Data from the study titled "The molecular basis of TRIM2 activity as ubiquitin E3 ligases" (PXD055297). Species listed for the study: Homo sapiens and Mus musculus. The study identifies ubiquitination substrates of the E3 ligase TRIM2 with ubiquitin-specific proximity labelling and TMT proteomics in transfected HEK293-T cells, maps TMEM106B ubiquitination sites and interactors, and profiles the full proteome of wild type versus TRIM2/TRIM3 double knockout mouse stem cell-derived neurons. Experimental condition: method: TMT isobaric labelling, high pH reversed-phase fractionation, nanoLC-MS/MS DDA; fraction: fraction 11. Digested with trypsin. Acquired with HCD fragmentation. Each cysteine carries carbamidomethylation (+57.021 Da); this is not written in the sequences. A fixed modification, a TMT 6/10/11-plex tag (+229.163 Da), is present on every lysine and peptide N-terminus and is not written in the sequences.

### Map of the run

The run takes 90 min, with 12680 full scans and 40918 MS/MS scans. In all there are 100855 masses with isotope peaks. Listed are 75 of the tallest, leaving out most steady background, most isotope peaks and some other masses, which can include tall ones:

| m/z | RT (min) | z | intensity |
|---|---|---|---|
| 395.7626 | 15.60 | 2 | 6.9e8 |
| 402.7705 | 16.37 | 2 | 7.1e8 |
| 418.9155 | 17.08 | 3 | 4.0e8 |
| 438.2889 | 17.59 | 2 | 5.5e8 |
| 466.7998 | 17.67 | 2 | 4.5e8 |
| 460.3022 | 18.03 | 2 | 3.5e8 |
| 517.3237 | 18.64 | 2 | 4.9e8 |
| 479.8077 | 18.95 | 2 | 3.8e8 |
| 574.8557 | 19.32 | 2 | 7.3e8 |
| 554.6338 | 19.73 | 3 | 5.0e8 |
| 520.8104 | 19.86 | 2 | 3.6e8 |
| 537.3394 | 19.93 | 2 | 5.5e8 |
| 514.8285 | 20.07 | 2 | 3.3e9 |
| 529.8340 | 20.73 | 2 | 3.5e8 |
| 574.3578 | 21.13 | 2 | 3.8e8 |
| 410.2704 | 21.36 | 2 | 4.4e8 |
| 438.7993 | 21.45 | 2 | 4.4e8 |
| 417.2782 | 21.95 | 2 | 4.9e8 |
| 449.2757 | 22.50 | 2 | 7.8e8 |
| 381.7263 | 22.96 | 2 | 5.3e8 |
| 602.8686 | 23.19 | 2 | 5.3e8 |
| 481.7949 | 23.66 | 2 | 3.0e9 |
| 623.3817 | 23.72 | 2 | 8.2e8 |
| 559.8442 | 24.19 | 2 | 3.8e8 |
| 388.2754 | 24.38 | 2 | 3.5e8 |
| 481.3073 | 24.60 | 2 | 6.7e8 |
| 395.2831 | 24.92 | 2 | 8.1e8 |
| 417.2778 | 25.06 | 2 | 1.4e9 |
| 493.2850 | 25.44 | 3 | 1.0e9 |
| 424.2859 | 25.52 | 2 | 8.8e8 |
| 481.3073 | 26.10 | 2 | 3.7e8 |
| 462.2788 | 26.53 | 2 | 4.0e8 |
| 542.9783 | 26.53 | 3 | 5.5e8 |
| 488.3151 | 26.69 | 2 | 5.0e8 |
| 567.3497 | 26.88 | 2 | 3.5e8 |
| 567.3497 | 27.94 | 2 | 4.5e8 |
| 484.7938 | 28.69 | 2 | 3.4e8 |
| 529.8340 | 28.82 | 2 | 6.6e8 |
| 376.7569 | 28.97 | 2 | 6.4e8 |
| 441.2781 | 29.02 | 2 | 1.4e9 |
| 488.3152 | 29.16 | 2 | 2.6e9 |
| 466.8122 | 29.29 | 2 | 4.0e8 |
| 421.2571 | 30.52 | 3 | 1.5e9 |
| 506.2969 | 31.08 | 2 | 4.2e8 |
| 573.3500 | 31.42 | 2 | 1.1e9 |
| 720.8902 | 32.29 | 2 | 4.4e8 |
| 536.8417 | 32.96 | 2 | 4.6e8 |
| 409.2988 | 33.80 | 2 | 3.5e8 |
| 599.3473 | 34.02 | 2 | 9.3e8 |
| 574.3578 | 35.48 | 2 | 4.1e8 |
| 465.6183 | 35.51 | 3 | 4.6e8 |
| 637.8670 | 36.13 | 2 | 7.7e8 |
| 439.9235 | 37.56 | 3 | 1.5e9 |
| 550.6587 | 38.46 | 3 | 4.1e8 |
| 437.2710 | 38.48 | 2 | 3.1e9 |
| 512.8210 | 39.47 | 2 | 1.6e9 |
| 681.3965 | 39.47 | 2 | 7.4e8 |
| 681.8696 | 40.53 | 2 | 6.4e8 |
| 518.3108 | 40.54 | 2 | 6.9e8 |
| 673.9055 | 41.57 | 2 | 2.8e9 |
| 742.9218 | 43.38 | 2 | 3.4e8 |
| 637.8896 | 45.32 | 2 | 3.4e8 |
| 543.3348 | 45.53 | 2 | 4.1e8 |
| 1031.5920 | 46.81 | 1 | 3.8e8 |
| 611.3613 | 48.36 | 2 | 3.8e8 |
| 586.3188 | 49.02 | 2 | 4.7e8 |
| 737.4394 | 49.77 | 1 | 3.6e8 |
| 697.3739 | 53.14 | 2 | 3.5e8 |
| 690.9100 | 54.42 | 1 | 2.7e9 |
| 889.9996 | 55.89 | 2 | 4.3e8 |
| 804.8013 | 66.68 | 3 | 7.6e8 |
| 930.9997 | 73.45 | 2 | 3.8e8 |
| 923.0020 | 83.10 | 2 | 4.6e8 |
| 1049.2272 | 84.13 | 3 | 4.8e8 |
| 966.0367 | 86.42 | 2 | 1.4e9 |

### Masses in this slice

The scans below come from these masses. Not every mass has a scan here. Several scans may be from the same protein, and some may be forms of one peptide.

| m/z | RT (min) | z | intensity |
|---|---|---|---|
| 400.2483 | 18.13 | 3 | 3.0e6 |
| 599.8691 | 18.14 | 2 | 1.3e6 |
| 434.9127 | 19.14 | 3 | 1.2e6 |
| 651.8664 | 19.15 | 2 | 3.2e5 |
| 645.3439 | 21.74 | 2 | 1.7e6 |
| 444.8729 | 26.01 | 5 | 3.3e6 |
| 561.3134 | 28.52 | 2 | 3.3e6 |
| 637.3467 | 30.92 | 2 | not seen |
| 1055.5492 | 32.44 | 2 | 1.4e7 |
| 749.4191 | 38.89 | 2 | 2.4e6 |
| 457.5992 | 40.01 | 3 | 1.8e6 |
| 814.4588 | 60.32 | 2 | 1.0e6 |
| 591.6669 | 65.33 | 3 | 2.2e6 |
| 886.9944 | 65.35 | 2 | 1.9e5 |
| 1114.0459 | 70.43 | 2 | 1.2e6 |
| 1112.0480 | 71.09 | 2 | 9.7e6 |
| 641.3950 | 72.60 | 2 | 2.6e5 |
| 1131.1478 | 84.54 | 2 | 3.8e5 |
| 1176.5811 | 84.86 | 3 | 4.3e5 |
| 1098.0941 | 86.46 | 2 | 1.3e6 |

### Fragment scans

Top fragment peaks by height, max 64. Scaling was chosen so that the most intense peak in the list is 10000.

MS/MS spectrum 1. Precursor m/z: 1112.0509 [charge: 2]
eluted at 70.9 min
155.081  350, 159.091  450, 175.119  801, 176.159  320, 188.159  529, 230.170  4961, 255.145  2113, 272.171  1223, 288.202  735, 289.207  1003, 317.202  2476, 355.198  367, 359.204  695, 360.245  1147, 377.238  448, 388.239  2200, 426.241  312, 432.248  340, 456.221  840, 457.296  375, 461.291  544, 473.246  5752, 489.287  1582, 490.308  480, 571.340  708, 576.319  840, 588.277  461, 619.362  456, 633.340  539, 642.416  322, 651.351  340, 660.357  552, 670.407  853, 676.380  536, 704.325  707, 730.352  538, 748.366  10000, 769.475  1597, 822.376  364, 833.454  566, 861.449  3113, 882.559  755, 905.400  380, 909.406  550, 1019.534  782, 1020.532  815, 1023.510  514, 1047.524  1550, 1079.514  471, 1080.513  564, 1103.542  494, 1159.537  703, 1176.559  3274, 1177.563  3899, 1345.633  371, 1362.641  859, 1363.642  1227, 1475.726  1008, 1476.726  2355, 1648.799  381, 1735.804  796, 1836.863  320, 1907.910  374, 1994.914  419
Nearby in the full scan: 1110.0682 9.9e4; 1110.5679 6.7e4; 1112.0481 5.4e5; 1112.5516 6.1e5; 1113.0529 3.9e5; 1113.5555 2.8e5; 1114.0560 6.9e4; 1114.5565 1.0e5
Best match: SATSGDIWPGLSAYDNSPR
Match probability: 0.99
From: Bcl-2-associated transcription factor 1 (Bclaf1, Q8K019)
Assigned peaks: y1+ (175.12), y2+ (272.17), y3+ (359.20), y4+ (473.25), y5+ (588.28), y7+ (822.38), y8+ (909.41), y10+ (1079.51), y11+ (1176.56), y12+ (1362.64), y13+ (1475.73), b1+ (317.20), b2+ (388.24), b3+ (489.29), b4+ (576.32), b5+ (633.34), b6+ (748.37), b7+ (861.45), b8+ (1047.52), y2-NH3+ (255.15), y4-NH3+ (456.22), y11-NH3+ (1159.54), b6-H2O+ (730.35), a1+ (289.21), a2+ (360.25), a3+ (461.29), a7+ (833.45), a8+ (1019.53), parent-NH3++ (1103.54), int(PG) (155.08), int(PGLS) (355.20), immonium W (159.09), whole tag (230.17), a8+ isotope (1020.53), y10+ isotope (1080.51), y11+ isotope (1177.56), y12+ isotope (1363.64)

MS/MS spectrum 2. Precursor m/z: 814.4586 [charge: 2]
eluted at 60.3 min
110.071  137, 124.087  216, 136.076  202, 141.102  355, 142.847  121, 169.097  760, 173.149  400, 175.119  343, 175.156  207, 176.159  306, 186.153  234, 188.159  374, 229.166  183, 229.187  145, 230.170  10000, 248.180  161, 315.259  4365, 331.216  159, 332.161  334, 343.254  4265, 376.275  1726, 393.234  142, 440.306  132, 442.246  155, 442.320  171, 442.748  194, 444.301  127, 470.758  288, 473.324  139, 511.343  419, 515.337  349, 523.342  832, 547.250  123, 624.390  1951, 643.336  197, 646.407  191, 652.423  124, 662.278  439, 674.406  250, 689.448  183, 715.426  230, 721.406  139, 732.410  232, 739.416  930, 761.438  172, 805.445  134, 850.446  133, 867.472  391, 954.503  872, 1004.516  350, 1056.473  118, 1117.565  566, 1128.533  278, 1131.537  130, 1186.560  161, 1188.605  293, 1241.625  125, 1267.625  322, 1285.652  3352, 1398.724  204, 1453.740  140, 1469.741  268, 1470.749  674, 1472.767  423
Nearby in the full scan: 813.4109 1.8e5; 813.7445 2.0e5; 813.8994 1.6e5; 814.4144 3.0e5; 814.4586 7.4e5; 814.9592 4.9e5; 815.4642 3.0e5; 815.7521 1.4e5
Best match: IPAYSQDTFK
Match probability: 0.99
From: Dolichyl-diphosphooligosaccharide--protein glycosyltransferase subunit 1 (Rpn1, Q91YQ5)
Assigned peaks: y1+ (376.28), y2+ (523.34), y3+ (624.39), y4+ (739.42), y5+ (867.47), y6+ (954.50), y7+ (1117.57), y8+ (1188.61), y9+ (1285.65), y9++ (643.34), b1+ (343.25), b2+ (440.31), b3+ (511.34), b4+ (674.41), b5+ (761.44), b7+ (1004.52), y4-H2O+ (721.41), y5-NH3+ (850.45), a1+ (315.26), a4+ (646.41), parent-H2O++ (805.45), int(PA-CO) (141.10), int(PA) (169.10), int(PAY) (332.16), int(PAYSQ) (547.25), int(PAYSQD) (662.28), immonium Y (136.08), whole tag (230.17)

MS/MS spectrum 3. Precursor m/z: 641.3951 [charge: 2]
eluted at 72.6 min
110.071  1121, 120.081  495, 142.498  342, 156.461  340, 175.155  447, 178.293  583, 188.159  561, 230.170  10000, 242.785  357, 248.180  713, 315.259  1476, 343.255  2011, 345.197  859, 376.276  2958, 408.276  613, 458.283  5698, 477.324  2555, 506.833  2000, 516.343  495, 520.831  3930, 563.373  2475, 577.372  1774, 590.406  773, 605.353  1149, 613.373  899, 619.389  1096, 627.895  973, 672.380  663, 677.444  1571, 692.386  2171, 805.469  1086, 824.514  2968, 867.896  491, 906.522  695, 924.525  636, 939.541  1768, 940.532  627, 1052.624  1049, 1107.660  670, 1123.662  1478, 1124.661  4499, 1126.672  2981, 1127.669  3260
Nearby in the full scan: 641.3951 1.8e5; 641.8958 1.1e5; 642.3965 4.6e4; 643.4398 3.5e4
Best match: LDFSITK
Match probability: 0.99
From: Dolichyl-diphosphooligosaccharide--protein glycosyltransferase subunit 1 (Rpn1, Q91YQ5)
Assigned peaks: y1+ (376.28), y2+ (477.32), y3+ (590.41), y4+ (677.44), y5+ (824.51), y6+ (939.54), b1+ (343.26), b2+ (458.28), b3+ (605.35), b4+ (692.39), b5+ (805.47), b6+ (906.52), a1+ (315.26), immonium F (120.08), whole tag (230.17)

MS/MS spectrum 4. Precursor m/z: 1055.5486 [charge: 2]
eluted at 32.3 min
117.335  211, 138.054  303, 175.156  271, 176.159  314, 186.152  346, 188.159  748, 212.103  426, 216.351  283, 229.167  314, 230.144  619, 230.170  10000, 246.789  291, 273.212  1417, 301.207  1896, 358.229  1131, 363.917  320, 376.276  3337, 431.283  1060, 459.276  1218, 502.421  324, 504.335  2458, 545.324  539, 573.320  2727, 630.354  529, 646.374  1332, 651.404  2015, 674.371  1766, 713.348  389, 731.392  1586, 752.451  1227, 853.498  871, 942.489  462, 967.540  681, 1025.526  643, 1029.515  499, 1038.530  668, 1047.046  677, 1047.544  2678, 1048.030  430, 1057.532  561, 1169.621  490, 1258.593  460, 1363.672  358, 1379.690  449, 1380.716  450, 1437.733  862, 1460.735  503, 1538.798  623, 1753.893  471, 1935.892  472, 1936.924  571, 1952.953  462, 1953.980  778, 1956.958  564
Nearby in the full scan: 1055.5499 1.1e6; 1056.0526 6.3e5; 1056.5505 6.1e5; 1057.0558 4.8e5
Best match: AGTNTGPNNSNTTFQK
Match probability: 0.99
From: Bcl-2-associated transcription factor 1 (Bclaf1, Q8K019)
Assigned peaks: y1+ (376.28), y2+ (504.34), y3+ (651.40), y4+ (752.45), y5+ (853.50), y6+ (967.54), b1+ (301.21), b2+ (358.23), b3+ (459.28), b4+ (573.32), b5+ (674.37), b6+ (731.39), b8+ (942.49), a1+ (273.21), a3+ (431.28), a4+ (545.32), a5+ (646.37), parent-NH3++ (1047.05), int(PN) (212.10), whole tag (230.17)

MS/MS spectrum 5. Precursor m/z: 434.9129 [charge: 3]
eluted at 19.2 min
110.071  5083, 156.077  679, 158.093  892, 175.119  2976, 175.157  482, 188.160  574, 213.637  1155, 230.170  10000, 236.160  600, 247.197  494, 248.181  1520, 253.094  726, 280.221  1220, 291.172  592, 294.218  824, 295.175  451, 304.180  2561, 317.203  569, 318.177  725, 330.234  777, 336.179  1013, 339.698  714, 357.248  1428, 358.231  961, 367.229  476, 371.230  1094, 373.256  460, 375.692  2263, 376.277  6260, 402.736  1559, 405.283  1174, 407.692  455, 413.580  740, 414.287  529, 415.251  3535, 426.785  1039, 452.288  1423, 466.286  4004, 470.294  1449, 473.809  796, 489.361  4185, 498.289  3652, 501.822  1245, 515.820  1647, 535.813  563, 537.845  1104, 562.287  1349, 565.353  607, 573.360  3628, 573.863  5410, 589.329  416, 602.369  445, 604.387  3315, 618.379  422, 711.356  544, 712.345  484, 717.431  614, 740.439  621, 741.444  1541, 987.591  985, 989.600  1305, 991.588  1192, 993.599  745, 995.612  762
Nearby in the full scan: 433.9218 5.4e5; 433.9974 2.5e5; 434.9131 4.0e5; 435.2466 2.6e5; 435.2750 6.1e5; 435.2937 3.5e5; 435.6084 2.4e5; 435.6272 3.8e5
Best match: QGM[Oxidation]HDLK
Match probability: 0.99
From: Phosphatidylinositol 3-kinase catalytic subunit type 3 (Pik3c3, Q6PF93)
Assigned peaks: y1+ (376.28), y2+ (489.36), y3+ (604.39), y4+ (741.44), y4++ (371.23), b1+ (358.23), b2+ (415.25), b3+ (562.29), b5++ (407.69), b3-CH4SO+ (498.29), a1+ (330.23), parent-CH4SO+++ (413.58), immonium H (110.07), whole tag (230.17)

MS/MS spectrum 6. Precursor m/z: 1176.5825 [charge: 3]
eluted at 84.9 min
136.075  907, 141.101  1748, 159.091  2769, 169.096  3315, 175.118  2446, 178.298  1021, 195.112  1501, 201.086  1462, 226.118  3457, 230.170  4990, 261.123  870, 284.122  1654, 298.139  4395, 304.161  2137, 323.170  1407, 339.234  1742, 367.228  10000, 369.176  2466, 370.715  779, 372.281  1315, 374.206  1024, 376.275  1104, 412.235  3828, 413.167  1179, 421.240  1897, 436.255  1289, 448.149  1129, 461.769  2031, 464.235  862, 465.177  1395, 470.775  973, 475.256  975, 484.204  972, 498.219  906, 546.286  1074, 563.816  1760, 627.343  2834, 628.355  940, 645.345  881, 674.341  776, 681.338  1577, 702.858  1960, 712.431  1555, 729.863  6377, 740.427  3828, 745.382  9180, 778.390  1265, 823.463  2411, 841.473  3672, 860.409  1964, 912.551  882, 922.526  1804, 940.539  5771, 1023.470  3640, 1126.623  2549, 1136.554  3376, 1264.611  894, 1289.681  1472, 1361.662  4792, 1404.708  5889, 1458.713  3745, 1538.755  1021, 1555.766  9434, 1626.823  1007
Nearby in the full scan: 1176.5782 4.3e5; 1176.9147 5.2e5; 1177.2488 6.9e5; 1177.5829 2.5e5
Best match: HPYITVWYDPAEAEAPPPQIYDAQLEER
Match probability: 0.99
From: Mitogen-activated protein kinase 9 (Mapk9, Q9WTU6)
Assigned peaks: y1+ (175.12), y2+ (304.16), y4+ (546.29), y5+ (674.34), y6+ (745.38), y7+ (860.41), y8+ (1023.47), y9+ (1136.55), y10+ (1264.61), y11+ (1361.66), y11++ (681.34), y12+ (1458.71), y12++ (729.86), y13+ (1555.77), y13++ (778.39), b1+ (367.23), b3+ (627.34), b4+ (740.43), b4++ (370.72), b5+ (841.47), b5++ (421.24), b6+ (940.54), b6++ (470.78), b7+ (1126.62), b7++ (563.82), b8+ (1289.68), b8++ (645.35), b9+ (1404.71), b9++ (702.86), y13-NH3+ (1538.76), b5-H2O+ (823.46), b5-H2O++ (412.24), b6-H2O+ (922.53), b6-H2O++ (461.77), a1+ (339.23), a4+ (712.43), a6+ (912.55), int(PA-CO) (141.10), int(PA) (169.10), int(PP) (195.11), int(AE) (201.09), int(PQ) (226.12), int(PY) (261.12), int(DPA) (284.12), int(PAE) (298.14), int(PPQ) (323.17), int(PAEA) (369.18), int(PYI) (374.21), int(DPAE) (413.17), int(PPQI) (436.26), int(WYD) (465.18), int(PYIT) (475.26), int(PAEAE) (498.22), immonium Y (136.08), immonium W (159.09), whole tag (230.17)

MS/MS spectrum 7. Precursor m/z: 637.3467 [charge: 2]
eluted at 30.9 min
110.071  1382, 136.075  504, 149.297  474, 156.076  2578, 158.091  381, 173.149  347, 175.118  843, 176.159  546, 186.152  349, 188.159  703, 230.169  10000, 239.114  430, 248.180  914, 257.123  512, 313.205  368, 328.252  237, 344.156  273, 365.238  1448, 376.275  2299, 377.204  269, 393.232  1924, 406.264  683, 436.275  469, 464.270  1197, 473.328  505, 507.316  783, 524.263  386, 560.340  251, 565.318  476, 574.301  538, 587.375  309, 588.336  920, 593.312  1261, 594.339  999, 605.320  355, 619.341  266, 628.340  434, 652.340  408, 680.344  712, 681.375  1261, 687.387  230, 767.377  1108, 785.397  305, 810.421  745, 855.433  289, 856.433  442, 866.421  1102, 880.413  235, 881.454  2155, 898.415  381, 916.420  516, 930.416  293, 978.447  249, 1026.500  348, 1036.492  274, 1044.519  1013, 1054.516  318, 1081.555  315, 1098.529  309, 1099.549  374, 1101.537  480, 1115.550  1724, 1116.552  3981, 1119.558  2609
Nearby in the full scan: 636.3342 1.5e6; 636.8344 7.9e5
Best match: YAESSMK
Match probability: 0.99
From: Rab-like protein 6 (Rabl6, Q5U3K5)
Assigned peaks: y1+ (376.28), y2+ (507.32), y4+ (681.38), y5+ (810.42), y6+ (881.45), b1+ (393.23), b2+ (464.27), b3+ (593.31), b4+ (680.34), b5+ (767.38), b6+ (898.42), b6-H2O+ (880.41), a1+ (365.24), a2+ (436.28), a3+ (565.32), parent-H2O++ (628.34), immonium Y (136.08), whole tag (230.17)

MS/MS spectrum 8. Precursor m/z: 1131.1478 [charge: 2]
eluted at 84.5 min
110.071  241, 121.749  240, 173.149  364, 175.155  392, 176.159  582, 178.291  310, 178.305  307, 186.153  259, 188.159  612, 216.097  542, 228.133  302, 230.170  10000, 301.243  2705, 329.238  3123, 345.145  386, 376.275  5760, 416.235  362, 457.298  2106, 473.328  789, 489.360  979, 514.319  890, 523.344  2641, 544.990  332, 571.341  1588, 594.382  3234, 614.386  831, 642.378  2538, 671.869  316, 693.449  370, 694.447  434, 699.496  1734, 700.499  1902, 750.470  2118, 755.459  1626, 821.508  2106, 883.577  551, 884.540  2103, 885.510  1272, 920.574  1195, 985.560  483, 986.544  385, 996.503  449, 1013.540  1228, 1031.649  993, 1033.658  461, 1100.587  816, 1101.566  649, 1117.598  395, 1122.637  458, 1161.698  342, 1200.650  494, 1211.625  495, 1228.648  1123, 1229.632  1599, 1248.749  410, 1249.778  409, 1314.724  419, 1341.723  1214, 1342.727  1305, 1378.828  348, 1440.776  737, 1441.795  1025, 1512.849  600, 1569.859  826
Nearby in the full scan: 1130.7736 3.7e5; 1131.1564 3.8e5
Best match: VQGGALEESQLVAGVAFK
Match probability: 0.99
From: T-complex protein 1 subunit eta (Cct7, P80313)
Assigned peaks: y1+ (376.28), y2+ (523.34), y3+ (594.38), y4+ (693.45), y5+ (750.47), y6+ (821.51), y7+ (920.57), y8+ (1033.66), y10+ (1248.75), b1+ (329.24), b2+ (457.30), b3+ (514.32), b4+ (571.34), b5+ (642.38), b6+ (755.46), b8+ (1013.54), b9+ (1100.59), b10+ (1228.65), b11+ (1341.72), b12+ (1440.78), b10-NH3+ (1211.63), a1+ (301.24), a5+ (614.39), parent-NH3++ (1122.64), int(SQ) (216.10), int(VAG) (228.13), whole tag (230.17), b11+ isotope (1342.73)

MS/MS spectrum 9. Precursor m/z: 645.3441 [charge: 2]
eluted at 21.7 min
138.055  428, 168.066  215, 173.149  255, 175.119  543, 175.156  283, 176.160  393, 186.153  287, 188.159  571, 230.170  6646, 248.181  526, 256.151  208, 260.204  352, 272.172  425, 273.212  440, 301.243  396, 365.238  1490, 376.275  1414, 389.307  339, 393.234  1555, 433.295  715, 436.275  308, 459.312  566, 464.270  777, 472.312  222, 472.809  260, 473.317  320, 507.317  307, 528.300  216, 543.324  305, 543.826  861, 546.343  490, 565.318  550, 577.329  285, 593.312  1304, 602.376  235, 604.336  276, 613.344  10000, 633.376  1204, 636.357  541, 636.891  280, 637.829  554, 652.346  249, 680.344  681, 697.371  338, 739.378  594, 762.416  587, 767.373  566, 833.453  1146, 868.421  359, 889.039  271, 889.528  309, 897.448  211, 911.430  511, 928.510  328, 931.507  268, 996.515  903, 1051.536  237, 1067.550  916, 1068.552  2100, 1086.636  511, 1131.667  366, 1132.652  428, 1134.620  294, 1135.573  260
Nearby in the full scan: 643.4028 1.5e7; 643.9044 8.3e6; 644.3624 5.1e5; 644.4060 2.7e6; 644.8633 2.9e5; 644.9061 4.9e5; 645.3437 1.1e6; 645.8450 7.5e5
Relative to scan 7, the neutral mass is about 15.99 Da heavier. The peaks in common include that scan's b1+, b2+, b3+, b4+, b5+ and y1+. Moved by the same mass: scan 7's y4+ to 697.37, y6+ to 897.45.
Best match: YAESSM[Oxidation]K
Match probability: 0.99
From: Rab-like protein 6 (Rabl6, Q5U3K5)
Assigned peaks: y1+ (376.28), y4+ (697.37), y6+ (897.45), b1+ (393.23), b2+ (464.27), b3+ (593.31), b4+ (680.34), b5+ (767.37), y2-CH4SO+ (459.31), y3-CH4SO+ (546.34), y4-CH4SO+ (633.38), y5-CH4SO+ (762.42), y6-CH4SO+ (833.45), a1+ (365.24), a2+ (436.28), a3+ (565.32), a4+ (652.35), a5+ (739.38), parent-CH4SO++ (613.34), whole tag (230.17)

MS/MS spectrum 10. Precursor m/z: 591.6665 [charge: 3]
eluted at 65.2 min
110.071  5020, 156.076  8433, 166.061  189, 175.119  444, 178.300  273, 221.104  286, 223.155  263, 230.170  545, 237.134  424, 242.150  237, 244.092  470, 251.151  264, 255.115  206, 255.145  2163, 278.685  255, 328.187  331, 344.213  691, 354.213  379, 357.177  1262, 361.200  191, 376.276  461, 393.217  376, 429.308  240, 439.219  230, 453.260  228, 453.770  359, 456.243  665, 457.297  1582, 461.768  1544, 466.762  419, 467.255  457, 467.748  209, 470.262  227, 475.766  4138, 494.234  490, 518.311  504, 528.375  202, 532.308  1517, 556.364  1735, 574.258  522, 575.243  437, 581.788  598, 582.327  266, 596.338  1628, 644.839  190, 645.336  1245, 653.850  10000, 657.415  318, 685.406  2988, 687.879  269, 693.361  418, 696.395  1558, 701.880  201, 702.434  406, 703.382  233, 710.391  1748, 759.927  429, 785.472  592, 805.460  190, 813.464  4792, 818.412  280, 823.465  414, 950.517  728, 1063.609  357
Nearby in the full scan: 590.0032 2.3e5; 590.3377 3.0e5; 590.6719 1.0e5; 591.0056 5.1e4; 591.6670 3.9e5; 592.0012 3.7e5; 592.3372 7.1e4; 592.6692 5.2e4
Best match: NLVEQHIQDIVVH
Match probability: 0.99
From: Dolichyl-diphosphooligosaccharide--protein glycosyltransferase subunit 1 (Rpn1, Q91YQ5)
Assigned peaks: y1+ (156.08), y2+ (255.15), y3+ (354.21), y5+ (582.33), y7+ (823.47), b1+ (344.21), b2+ (457.30), b3+ (556.36), b4+ (685.41), b5+ (813.46), b6+ (950.52), b6++ (475.77), b7+ (1063.61), b7++ (532.31), b8++ (596.34), b9++ (653.85), b11++ (759.93), y2-H2O+ (237.13), y6-NH3+ (693.36), y7-H2O+ (805.46), b6-H2O++ (466.76), b6-NH3++ (467.26), b9-H2O++ (644.84), b9-NH3++ (645.34), b10-NH3++ (701.88), a3+ (528.38), a4+ (657.42), a5+ (785.47), int(HI-CO) (223.16), int(IQ) (242.15), int(QD) (244.09), int(HI) (251.15), int(DIV) (328.19), int(VEQ) (357.18), int(QDIV) (456.24), int(LVEQ) (470.26), int(VEQH) (494.23), immonium H (110.07), whole tag (230.17)

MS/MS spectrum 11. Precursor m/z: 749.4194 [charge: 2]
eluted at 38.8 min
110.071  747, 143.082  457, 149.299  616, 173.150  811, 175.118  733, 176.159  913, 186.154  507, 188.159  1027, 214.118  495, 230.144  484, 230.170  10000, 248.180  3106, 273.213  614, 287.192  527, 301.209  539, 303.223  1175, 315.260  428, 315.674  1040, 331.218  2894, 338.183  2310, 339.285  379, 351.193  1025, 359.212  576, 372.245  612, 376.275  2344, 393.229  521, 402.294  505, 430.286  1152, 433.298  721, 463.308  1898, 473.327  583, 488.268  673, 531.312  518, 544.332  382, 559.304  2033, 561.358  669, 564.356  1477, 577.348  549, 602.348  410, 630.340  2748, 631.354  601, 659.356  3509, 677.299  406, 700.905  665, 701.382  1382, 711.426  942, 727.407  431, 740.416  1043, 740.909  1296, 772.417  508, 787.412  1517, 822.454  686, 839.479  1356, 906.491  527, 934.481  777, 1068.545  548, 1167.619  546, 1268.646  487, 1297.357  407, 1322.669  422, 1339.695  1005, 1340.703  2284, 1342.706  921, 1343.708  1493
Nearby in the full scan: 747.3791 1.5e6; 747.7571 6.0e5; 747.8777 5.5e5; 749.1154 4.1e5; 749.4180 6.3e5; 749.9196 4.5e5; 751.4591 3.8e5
Best match: TVNDQFTSK
Match probability: 0.99
From: Cullin-3 (Cul3, Q9JLV5)
Assigned peaks: y1+ (376.28), y2+ (463.31), y3+ (564.36), y4+ (711.43), y5+ (839.48), y7+ (1068.55), y8+ (1167.62), b1+ (331.22), b2+ (430.29), b3+ (544.33), b4+ (659.36), b5+ (787.41), b6+ (934.48), y5-NH3+ (822.45), a1+ (303.22), a2+ (402.29), a6+ (906.49), parent-H2O++ (740.42), parent-NH3++ (740.91), whole tag (230.17)

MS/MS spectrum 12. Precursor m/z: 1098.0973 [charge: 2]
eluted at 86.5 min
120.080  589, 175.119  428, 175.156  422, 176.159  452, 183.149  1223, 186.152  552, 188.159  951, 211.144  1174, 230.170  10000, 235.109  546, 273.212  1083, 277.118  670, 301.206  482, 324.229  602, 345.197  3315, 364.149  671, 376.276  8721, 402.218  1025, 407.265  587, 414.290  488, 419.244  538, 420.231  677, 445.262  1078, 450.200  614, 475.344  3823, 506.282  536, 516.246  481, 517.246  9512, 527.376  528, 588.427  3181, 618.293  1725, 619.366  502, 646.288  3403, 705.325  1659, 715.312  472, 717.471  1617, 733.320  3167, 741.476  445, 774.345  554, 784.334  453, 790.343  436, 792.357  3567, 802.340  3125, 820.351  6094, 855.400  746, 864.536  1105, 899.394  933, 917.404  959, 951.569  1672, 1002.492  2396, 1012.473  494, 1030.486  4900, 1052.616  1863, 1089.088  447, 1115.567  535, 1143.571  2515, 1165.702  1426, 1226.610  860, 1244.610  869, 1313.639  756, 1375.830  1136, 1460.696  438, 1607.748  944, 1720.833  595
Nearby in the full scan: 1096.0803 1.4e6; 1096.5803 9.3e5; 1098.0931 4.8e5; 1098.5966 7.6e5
Best match: DGDESSPILTSFELVK
Match probability: 0.99
From: Phosphatidylinositol 3-kinase catalytic subunit type 3 (Pik3c3, Q6PF93)
Assigned peaks: y1+ (376.28), y2+ (475.34), y3+ (588.43), y4+ (717.47), y5+ (864.54), y6+ (951.57), y7+ (1052.62), y8+ (1165.70), y10+ (1375.83), b1+ (345.20), b2+ (402.22), b3+ (517.25), b4+ (646.29), b5+ (733.32), b6+ (820.35), b7+ (917.40), b8+ (1030.49), b9+ (1143.57), b10+ (1244.61), b13+ (1607.75), b14+ (1720.83), b5-H2O+ (715.31), b6-H2O+ (802.34), b7-H2O+ (899.39), b8-H2O+ (1012.47), b10-H2O+ (1226.61), b11-H2O+ (1313.64), b12-H2O+ (1460.70), a4+ (618.29), a5+ (705.33), a6+ (792.36), a8+ (1002.49), parent-H2O++ (1089.09), int(PI-CO) (183.15), int(PI) (211.14), int(SF) (235.11), int(FE) (277.12), int(PIL) (324.23), int(SFE) (364.15), immonium F (120.08), whole tag (230.17)

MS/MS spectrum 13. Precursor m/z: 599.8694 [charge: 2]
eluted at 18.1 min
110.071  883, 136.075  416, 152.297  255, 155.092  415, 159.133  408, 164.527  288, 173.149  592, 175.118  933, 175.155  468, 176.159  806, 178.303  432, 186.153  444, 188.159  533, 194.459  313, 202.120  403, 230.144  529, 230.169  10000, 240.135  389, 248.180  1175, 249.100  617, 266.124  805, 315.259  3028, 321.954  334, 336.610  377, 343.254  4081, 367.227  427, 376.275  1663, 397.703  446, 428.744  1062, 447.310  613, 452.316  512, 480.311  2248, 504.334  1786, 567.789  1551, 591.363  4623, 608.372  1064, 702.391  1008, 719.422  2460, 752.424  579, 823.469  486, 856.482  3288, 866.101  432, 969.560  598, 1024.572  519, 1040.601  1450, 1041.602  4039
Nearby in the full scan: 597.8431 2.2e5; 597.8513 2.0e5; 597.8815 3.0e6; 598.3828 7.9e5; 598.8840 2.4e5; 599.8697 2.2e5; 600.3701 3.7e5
Best match: IHQSGAK
Match probability: 0.99
From: T-complex protein 1 subunit eta (Cct7, P80313)
Assigned peaks: y1+ (376.28), y2+ (447.31), y3+ (504.33), y4+ (591.36), y5+ (719.42), y6+ (856.48), y6++ (428.74), b1+ (343.25), b2+ (480.31), b3+ (608.37), b5+ (752.42), b6+ (823.47), y5-NH3+ (702.39), a1+ (315.26), a2+ (452.32), int(HQ) (266.12), immonium H (110.07), whole tag (230.17)

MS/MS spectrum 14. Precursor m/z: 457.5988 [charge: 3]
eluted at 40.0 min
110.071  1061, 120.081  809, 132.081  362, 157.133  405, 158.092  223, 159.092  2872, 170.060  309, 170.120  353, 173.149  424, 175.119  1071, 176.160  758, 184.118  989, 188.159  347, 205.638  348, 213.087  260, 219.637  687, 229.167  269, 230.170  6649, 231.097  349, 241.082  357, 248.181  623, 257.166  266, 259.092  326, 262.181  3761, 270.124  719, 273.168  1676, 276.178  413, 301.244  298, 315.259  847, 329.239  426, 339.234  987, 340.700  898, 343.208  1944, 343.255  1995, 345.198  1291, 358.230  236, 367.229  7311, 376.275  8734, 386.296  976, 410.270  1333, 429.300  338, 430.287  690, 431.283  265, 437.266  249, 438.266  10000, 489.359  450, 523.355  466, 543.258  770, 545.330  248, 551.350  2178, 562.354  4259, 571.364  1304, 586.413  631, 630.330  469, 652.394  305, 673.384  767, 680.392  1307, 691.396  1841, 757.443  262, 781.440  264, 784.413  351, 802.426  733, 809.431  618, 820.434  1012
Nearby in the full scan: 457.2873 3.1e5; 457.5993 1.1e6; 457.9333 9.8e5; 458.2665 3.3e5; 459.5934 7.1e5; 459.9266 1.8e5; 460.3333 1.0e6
Best match: HAIEEWK
Match probability: 0.99
From: Mitogen-activated protein kinase 9 (Mapk9, Q9WTU6)
Assigned peaks: y1+ (376.28), y2+ (562.35), y3+ (691.40), y4+ (820.43), b1+ (367.23), b1++ (184.12), b2+ (438.27), b2++ (219.64), b3+ (551.35), b3++ (276.18), b4+ (680.39), b4++ (340.70), b5+ (809.43), y2-NH3+ (545.33), y2-NH3++ (273.17), y3-H2O+ (673.38), y4-H2O+ (802.43), a1+ (339.23), a2+ (410.27), a3+ (523.36), a4+ (652.39), a5+ (781.44), int(EE-CO) (231.10), int(EE-H2O) (241.08), int(EE) (259.09), immonium H (110.07), immonium W (159.09), whole tag (230.17)

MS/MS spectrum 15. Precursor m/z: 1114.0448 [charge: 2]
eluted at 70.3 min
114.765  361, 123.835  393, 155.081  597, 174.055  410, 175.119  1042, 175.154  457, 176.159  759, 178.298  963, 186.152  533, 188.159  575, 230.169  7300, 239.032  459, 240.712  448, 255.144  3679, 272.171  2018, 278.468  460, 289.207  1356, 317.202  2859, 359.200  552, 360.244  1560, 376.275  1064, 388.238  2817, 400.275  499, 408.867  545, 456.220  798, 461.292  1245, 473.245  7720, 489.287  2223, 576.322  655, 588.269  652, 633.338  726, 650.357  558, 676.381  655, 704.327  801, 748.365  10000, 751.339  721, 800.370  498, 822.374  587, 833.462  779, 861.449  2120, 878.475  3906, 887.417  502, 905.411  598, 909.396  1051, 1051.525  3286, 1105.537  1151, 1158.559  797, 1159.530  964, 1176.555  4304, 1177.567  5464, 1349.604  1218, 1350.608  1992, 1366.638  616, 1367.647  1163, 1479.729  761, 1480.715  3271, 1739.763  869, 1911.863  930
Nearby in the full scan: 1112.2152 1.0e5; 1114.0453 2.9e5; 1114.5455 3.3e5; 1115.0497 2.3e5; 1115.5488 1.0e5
Relative to scan 1, the neutral mass is about 3.99 Da heavier. Recurring here: scan 1's y1+, y2+, y3+, y4+, y5+, y7+, y8+ and y11+. Shifted by that mass: scan 1's b8+ to 1051.53, y12+ to 1366.64, y13+ to 1479.73.
Best match: SATSGDIW[Trp->Kynurenin]PGLSAYDNSPR
Match probability: 0.90
From: Bcl-2-associated transcription factor 1 (Bclaf1, Q8K019)
Assigned peaks: y1+ (175.12), y2+ (272.17), y3+ (359.20), y4+ (473.25), y5+ (588.27), y6+ (751.34), y7+ (822.37), y8+ (909.40), y11+ (1176.56), y12+ (1366.64), y13+ (1479.73), b1+ (317.20), b2+ (388.24), b3+ (489.29), b4+ (576.32), b5+ (633.34), b6+ (748.37), b7+ (861.45), b8+ (1051.53), y2-NH3+ (255.14), y4-NH3+ (456.22), y11-H2O+ (1158.56), y11-NH3+ (1159.53), y12-NH3+ (1349.60), a1+ (289.21), a2+ (360.24), a3+ (461.29), parent-NH3++ (1105.54), int(PG) (155.08), whole tag (230.17), y11+ isotope (1177.57), y12-NH3+ isotope (1350.61)

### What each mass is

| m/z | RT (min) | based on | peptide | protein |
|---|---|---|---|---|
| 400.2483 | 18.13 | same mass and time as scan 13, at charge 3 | IHQSGAK | Cct7 |
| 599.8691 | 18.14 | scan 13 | IHQSGAK | Cct7 |
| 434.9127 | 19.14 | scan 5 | QGM[Oxidation]HDLK | Pik3c3 |
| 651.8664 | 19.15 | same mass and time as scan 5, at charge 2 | QGM[Oxidation]HDLK | Pik3c3 |
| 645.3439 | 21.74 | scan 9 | YAESSM[Oxidation]K | Rabl6 |
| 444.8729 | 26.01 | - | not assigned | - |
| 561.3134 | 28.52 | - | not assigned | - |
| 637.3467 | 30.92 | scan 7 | YAESSMK | Rabl6 |
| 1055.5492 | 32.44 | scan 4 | AGTNTGPNNSNTTFQK | Bclaf1 |
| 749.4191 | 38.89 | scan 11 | TVNDQFTSK | Cul3 |
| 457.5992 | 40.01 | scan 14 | HAIEEWK | Mapk9 |
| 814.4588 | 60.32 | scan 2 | IPAYSQDTFK | Rpn1 |
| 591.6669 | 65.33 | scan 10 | NLVEQHIQDIVVH | Rpn1 |
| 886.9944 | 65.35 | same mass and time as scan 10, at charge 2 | NLVEQHIQDIVVH | Rpn1 |
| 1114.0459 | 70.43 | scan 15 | SATSGDIW[Trp->Kynurenin]PGLSAYDNSPR | Bclaf1 |
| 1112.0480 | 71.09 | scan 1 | SATSGDIWPGLSAYDNSPR | Bclaf1 |
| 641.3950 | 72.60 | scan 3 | LDFSITK | Rpn1 |
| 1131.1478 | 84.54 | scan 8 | VQGGALEESQLVAGVAFK | Cct7 |
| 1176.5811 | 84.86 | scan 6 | HPYITVWYDPAEAEAPPPQIYDAQLEER | Mapk9 |
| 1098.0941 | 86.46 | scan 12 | DGDESSPILTSFELVK | Pik3c3 |

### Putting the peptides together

- Scans 1, 4 and 15: 2 peptides of Bcl-2-associated transcription factor 1 (Bclaf1, Q8K019). These scans cover residues 205-223 and 812-827 of its 919 residues.
- Scans 2, 3 and 10: 3 peptides of Dolichyl-diphosphooligosaccharide--protein glycosyltransferase subunit 1 (Rpn1, Q91YQ5). These scans cover residues 207-216, 416-428 and 460-466 of its 608 residues.
- Scans 5 and 12: 2 peptides of Phosphatidylinositol 3-kinase catalytic subunit type 3 (Pik3c3, Q6PF93). These scans cover residues 138-144 and 239-254 of its 887 residues.
- Scans 6 and 14: 2 peptides of Mitogen-activated protein kinase 9 (Mapk9, Q9WTU6). These scans cover residues 318-345 and 347-353 of its 423 residues.
- Scans 8 and 13: 2 peptides of T-complex protein 1 subunit eta (Cct7, P80313). These scans cover residues 200-217 and 281-287 of its 544 residues.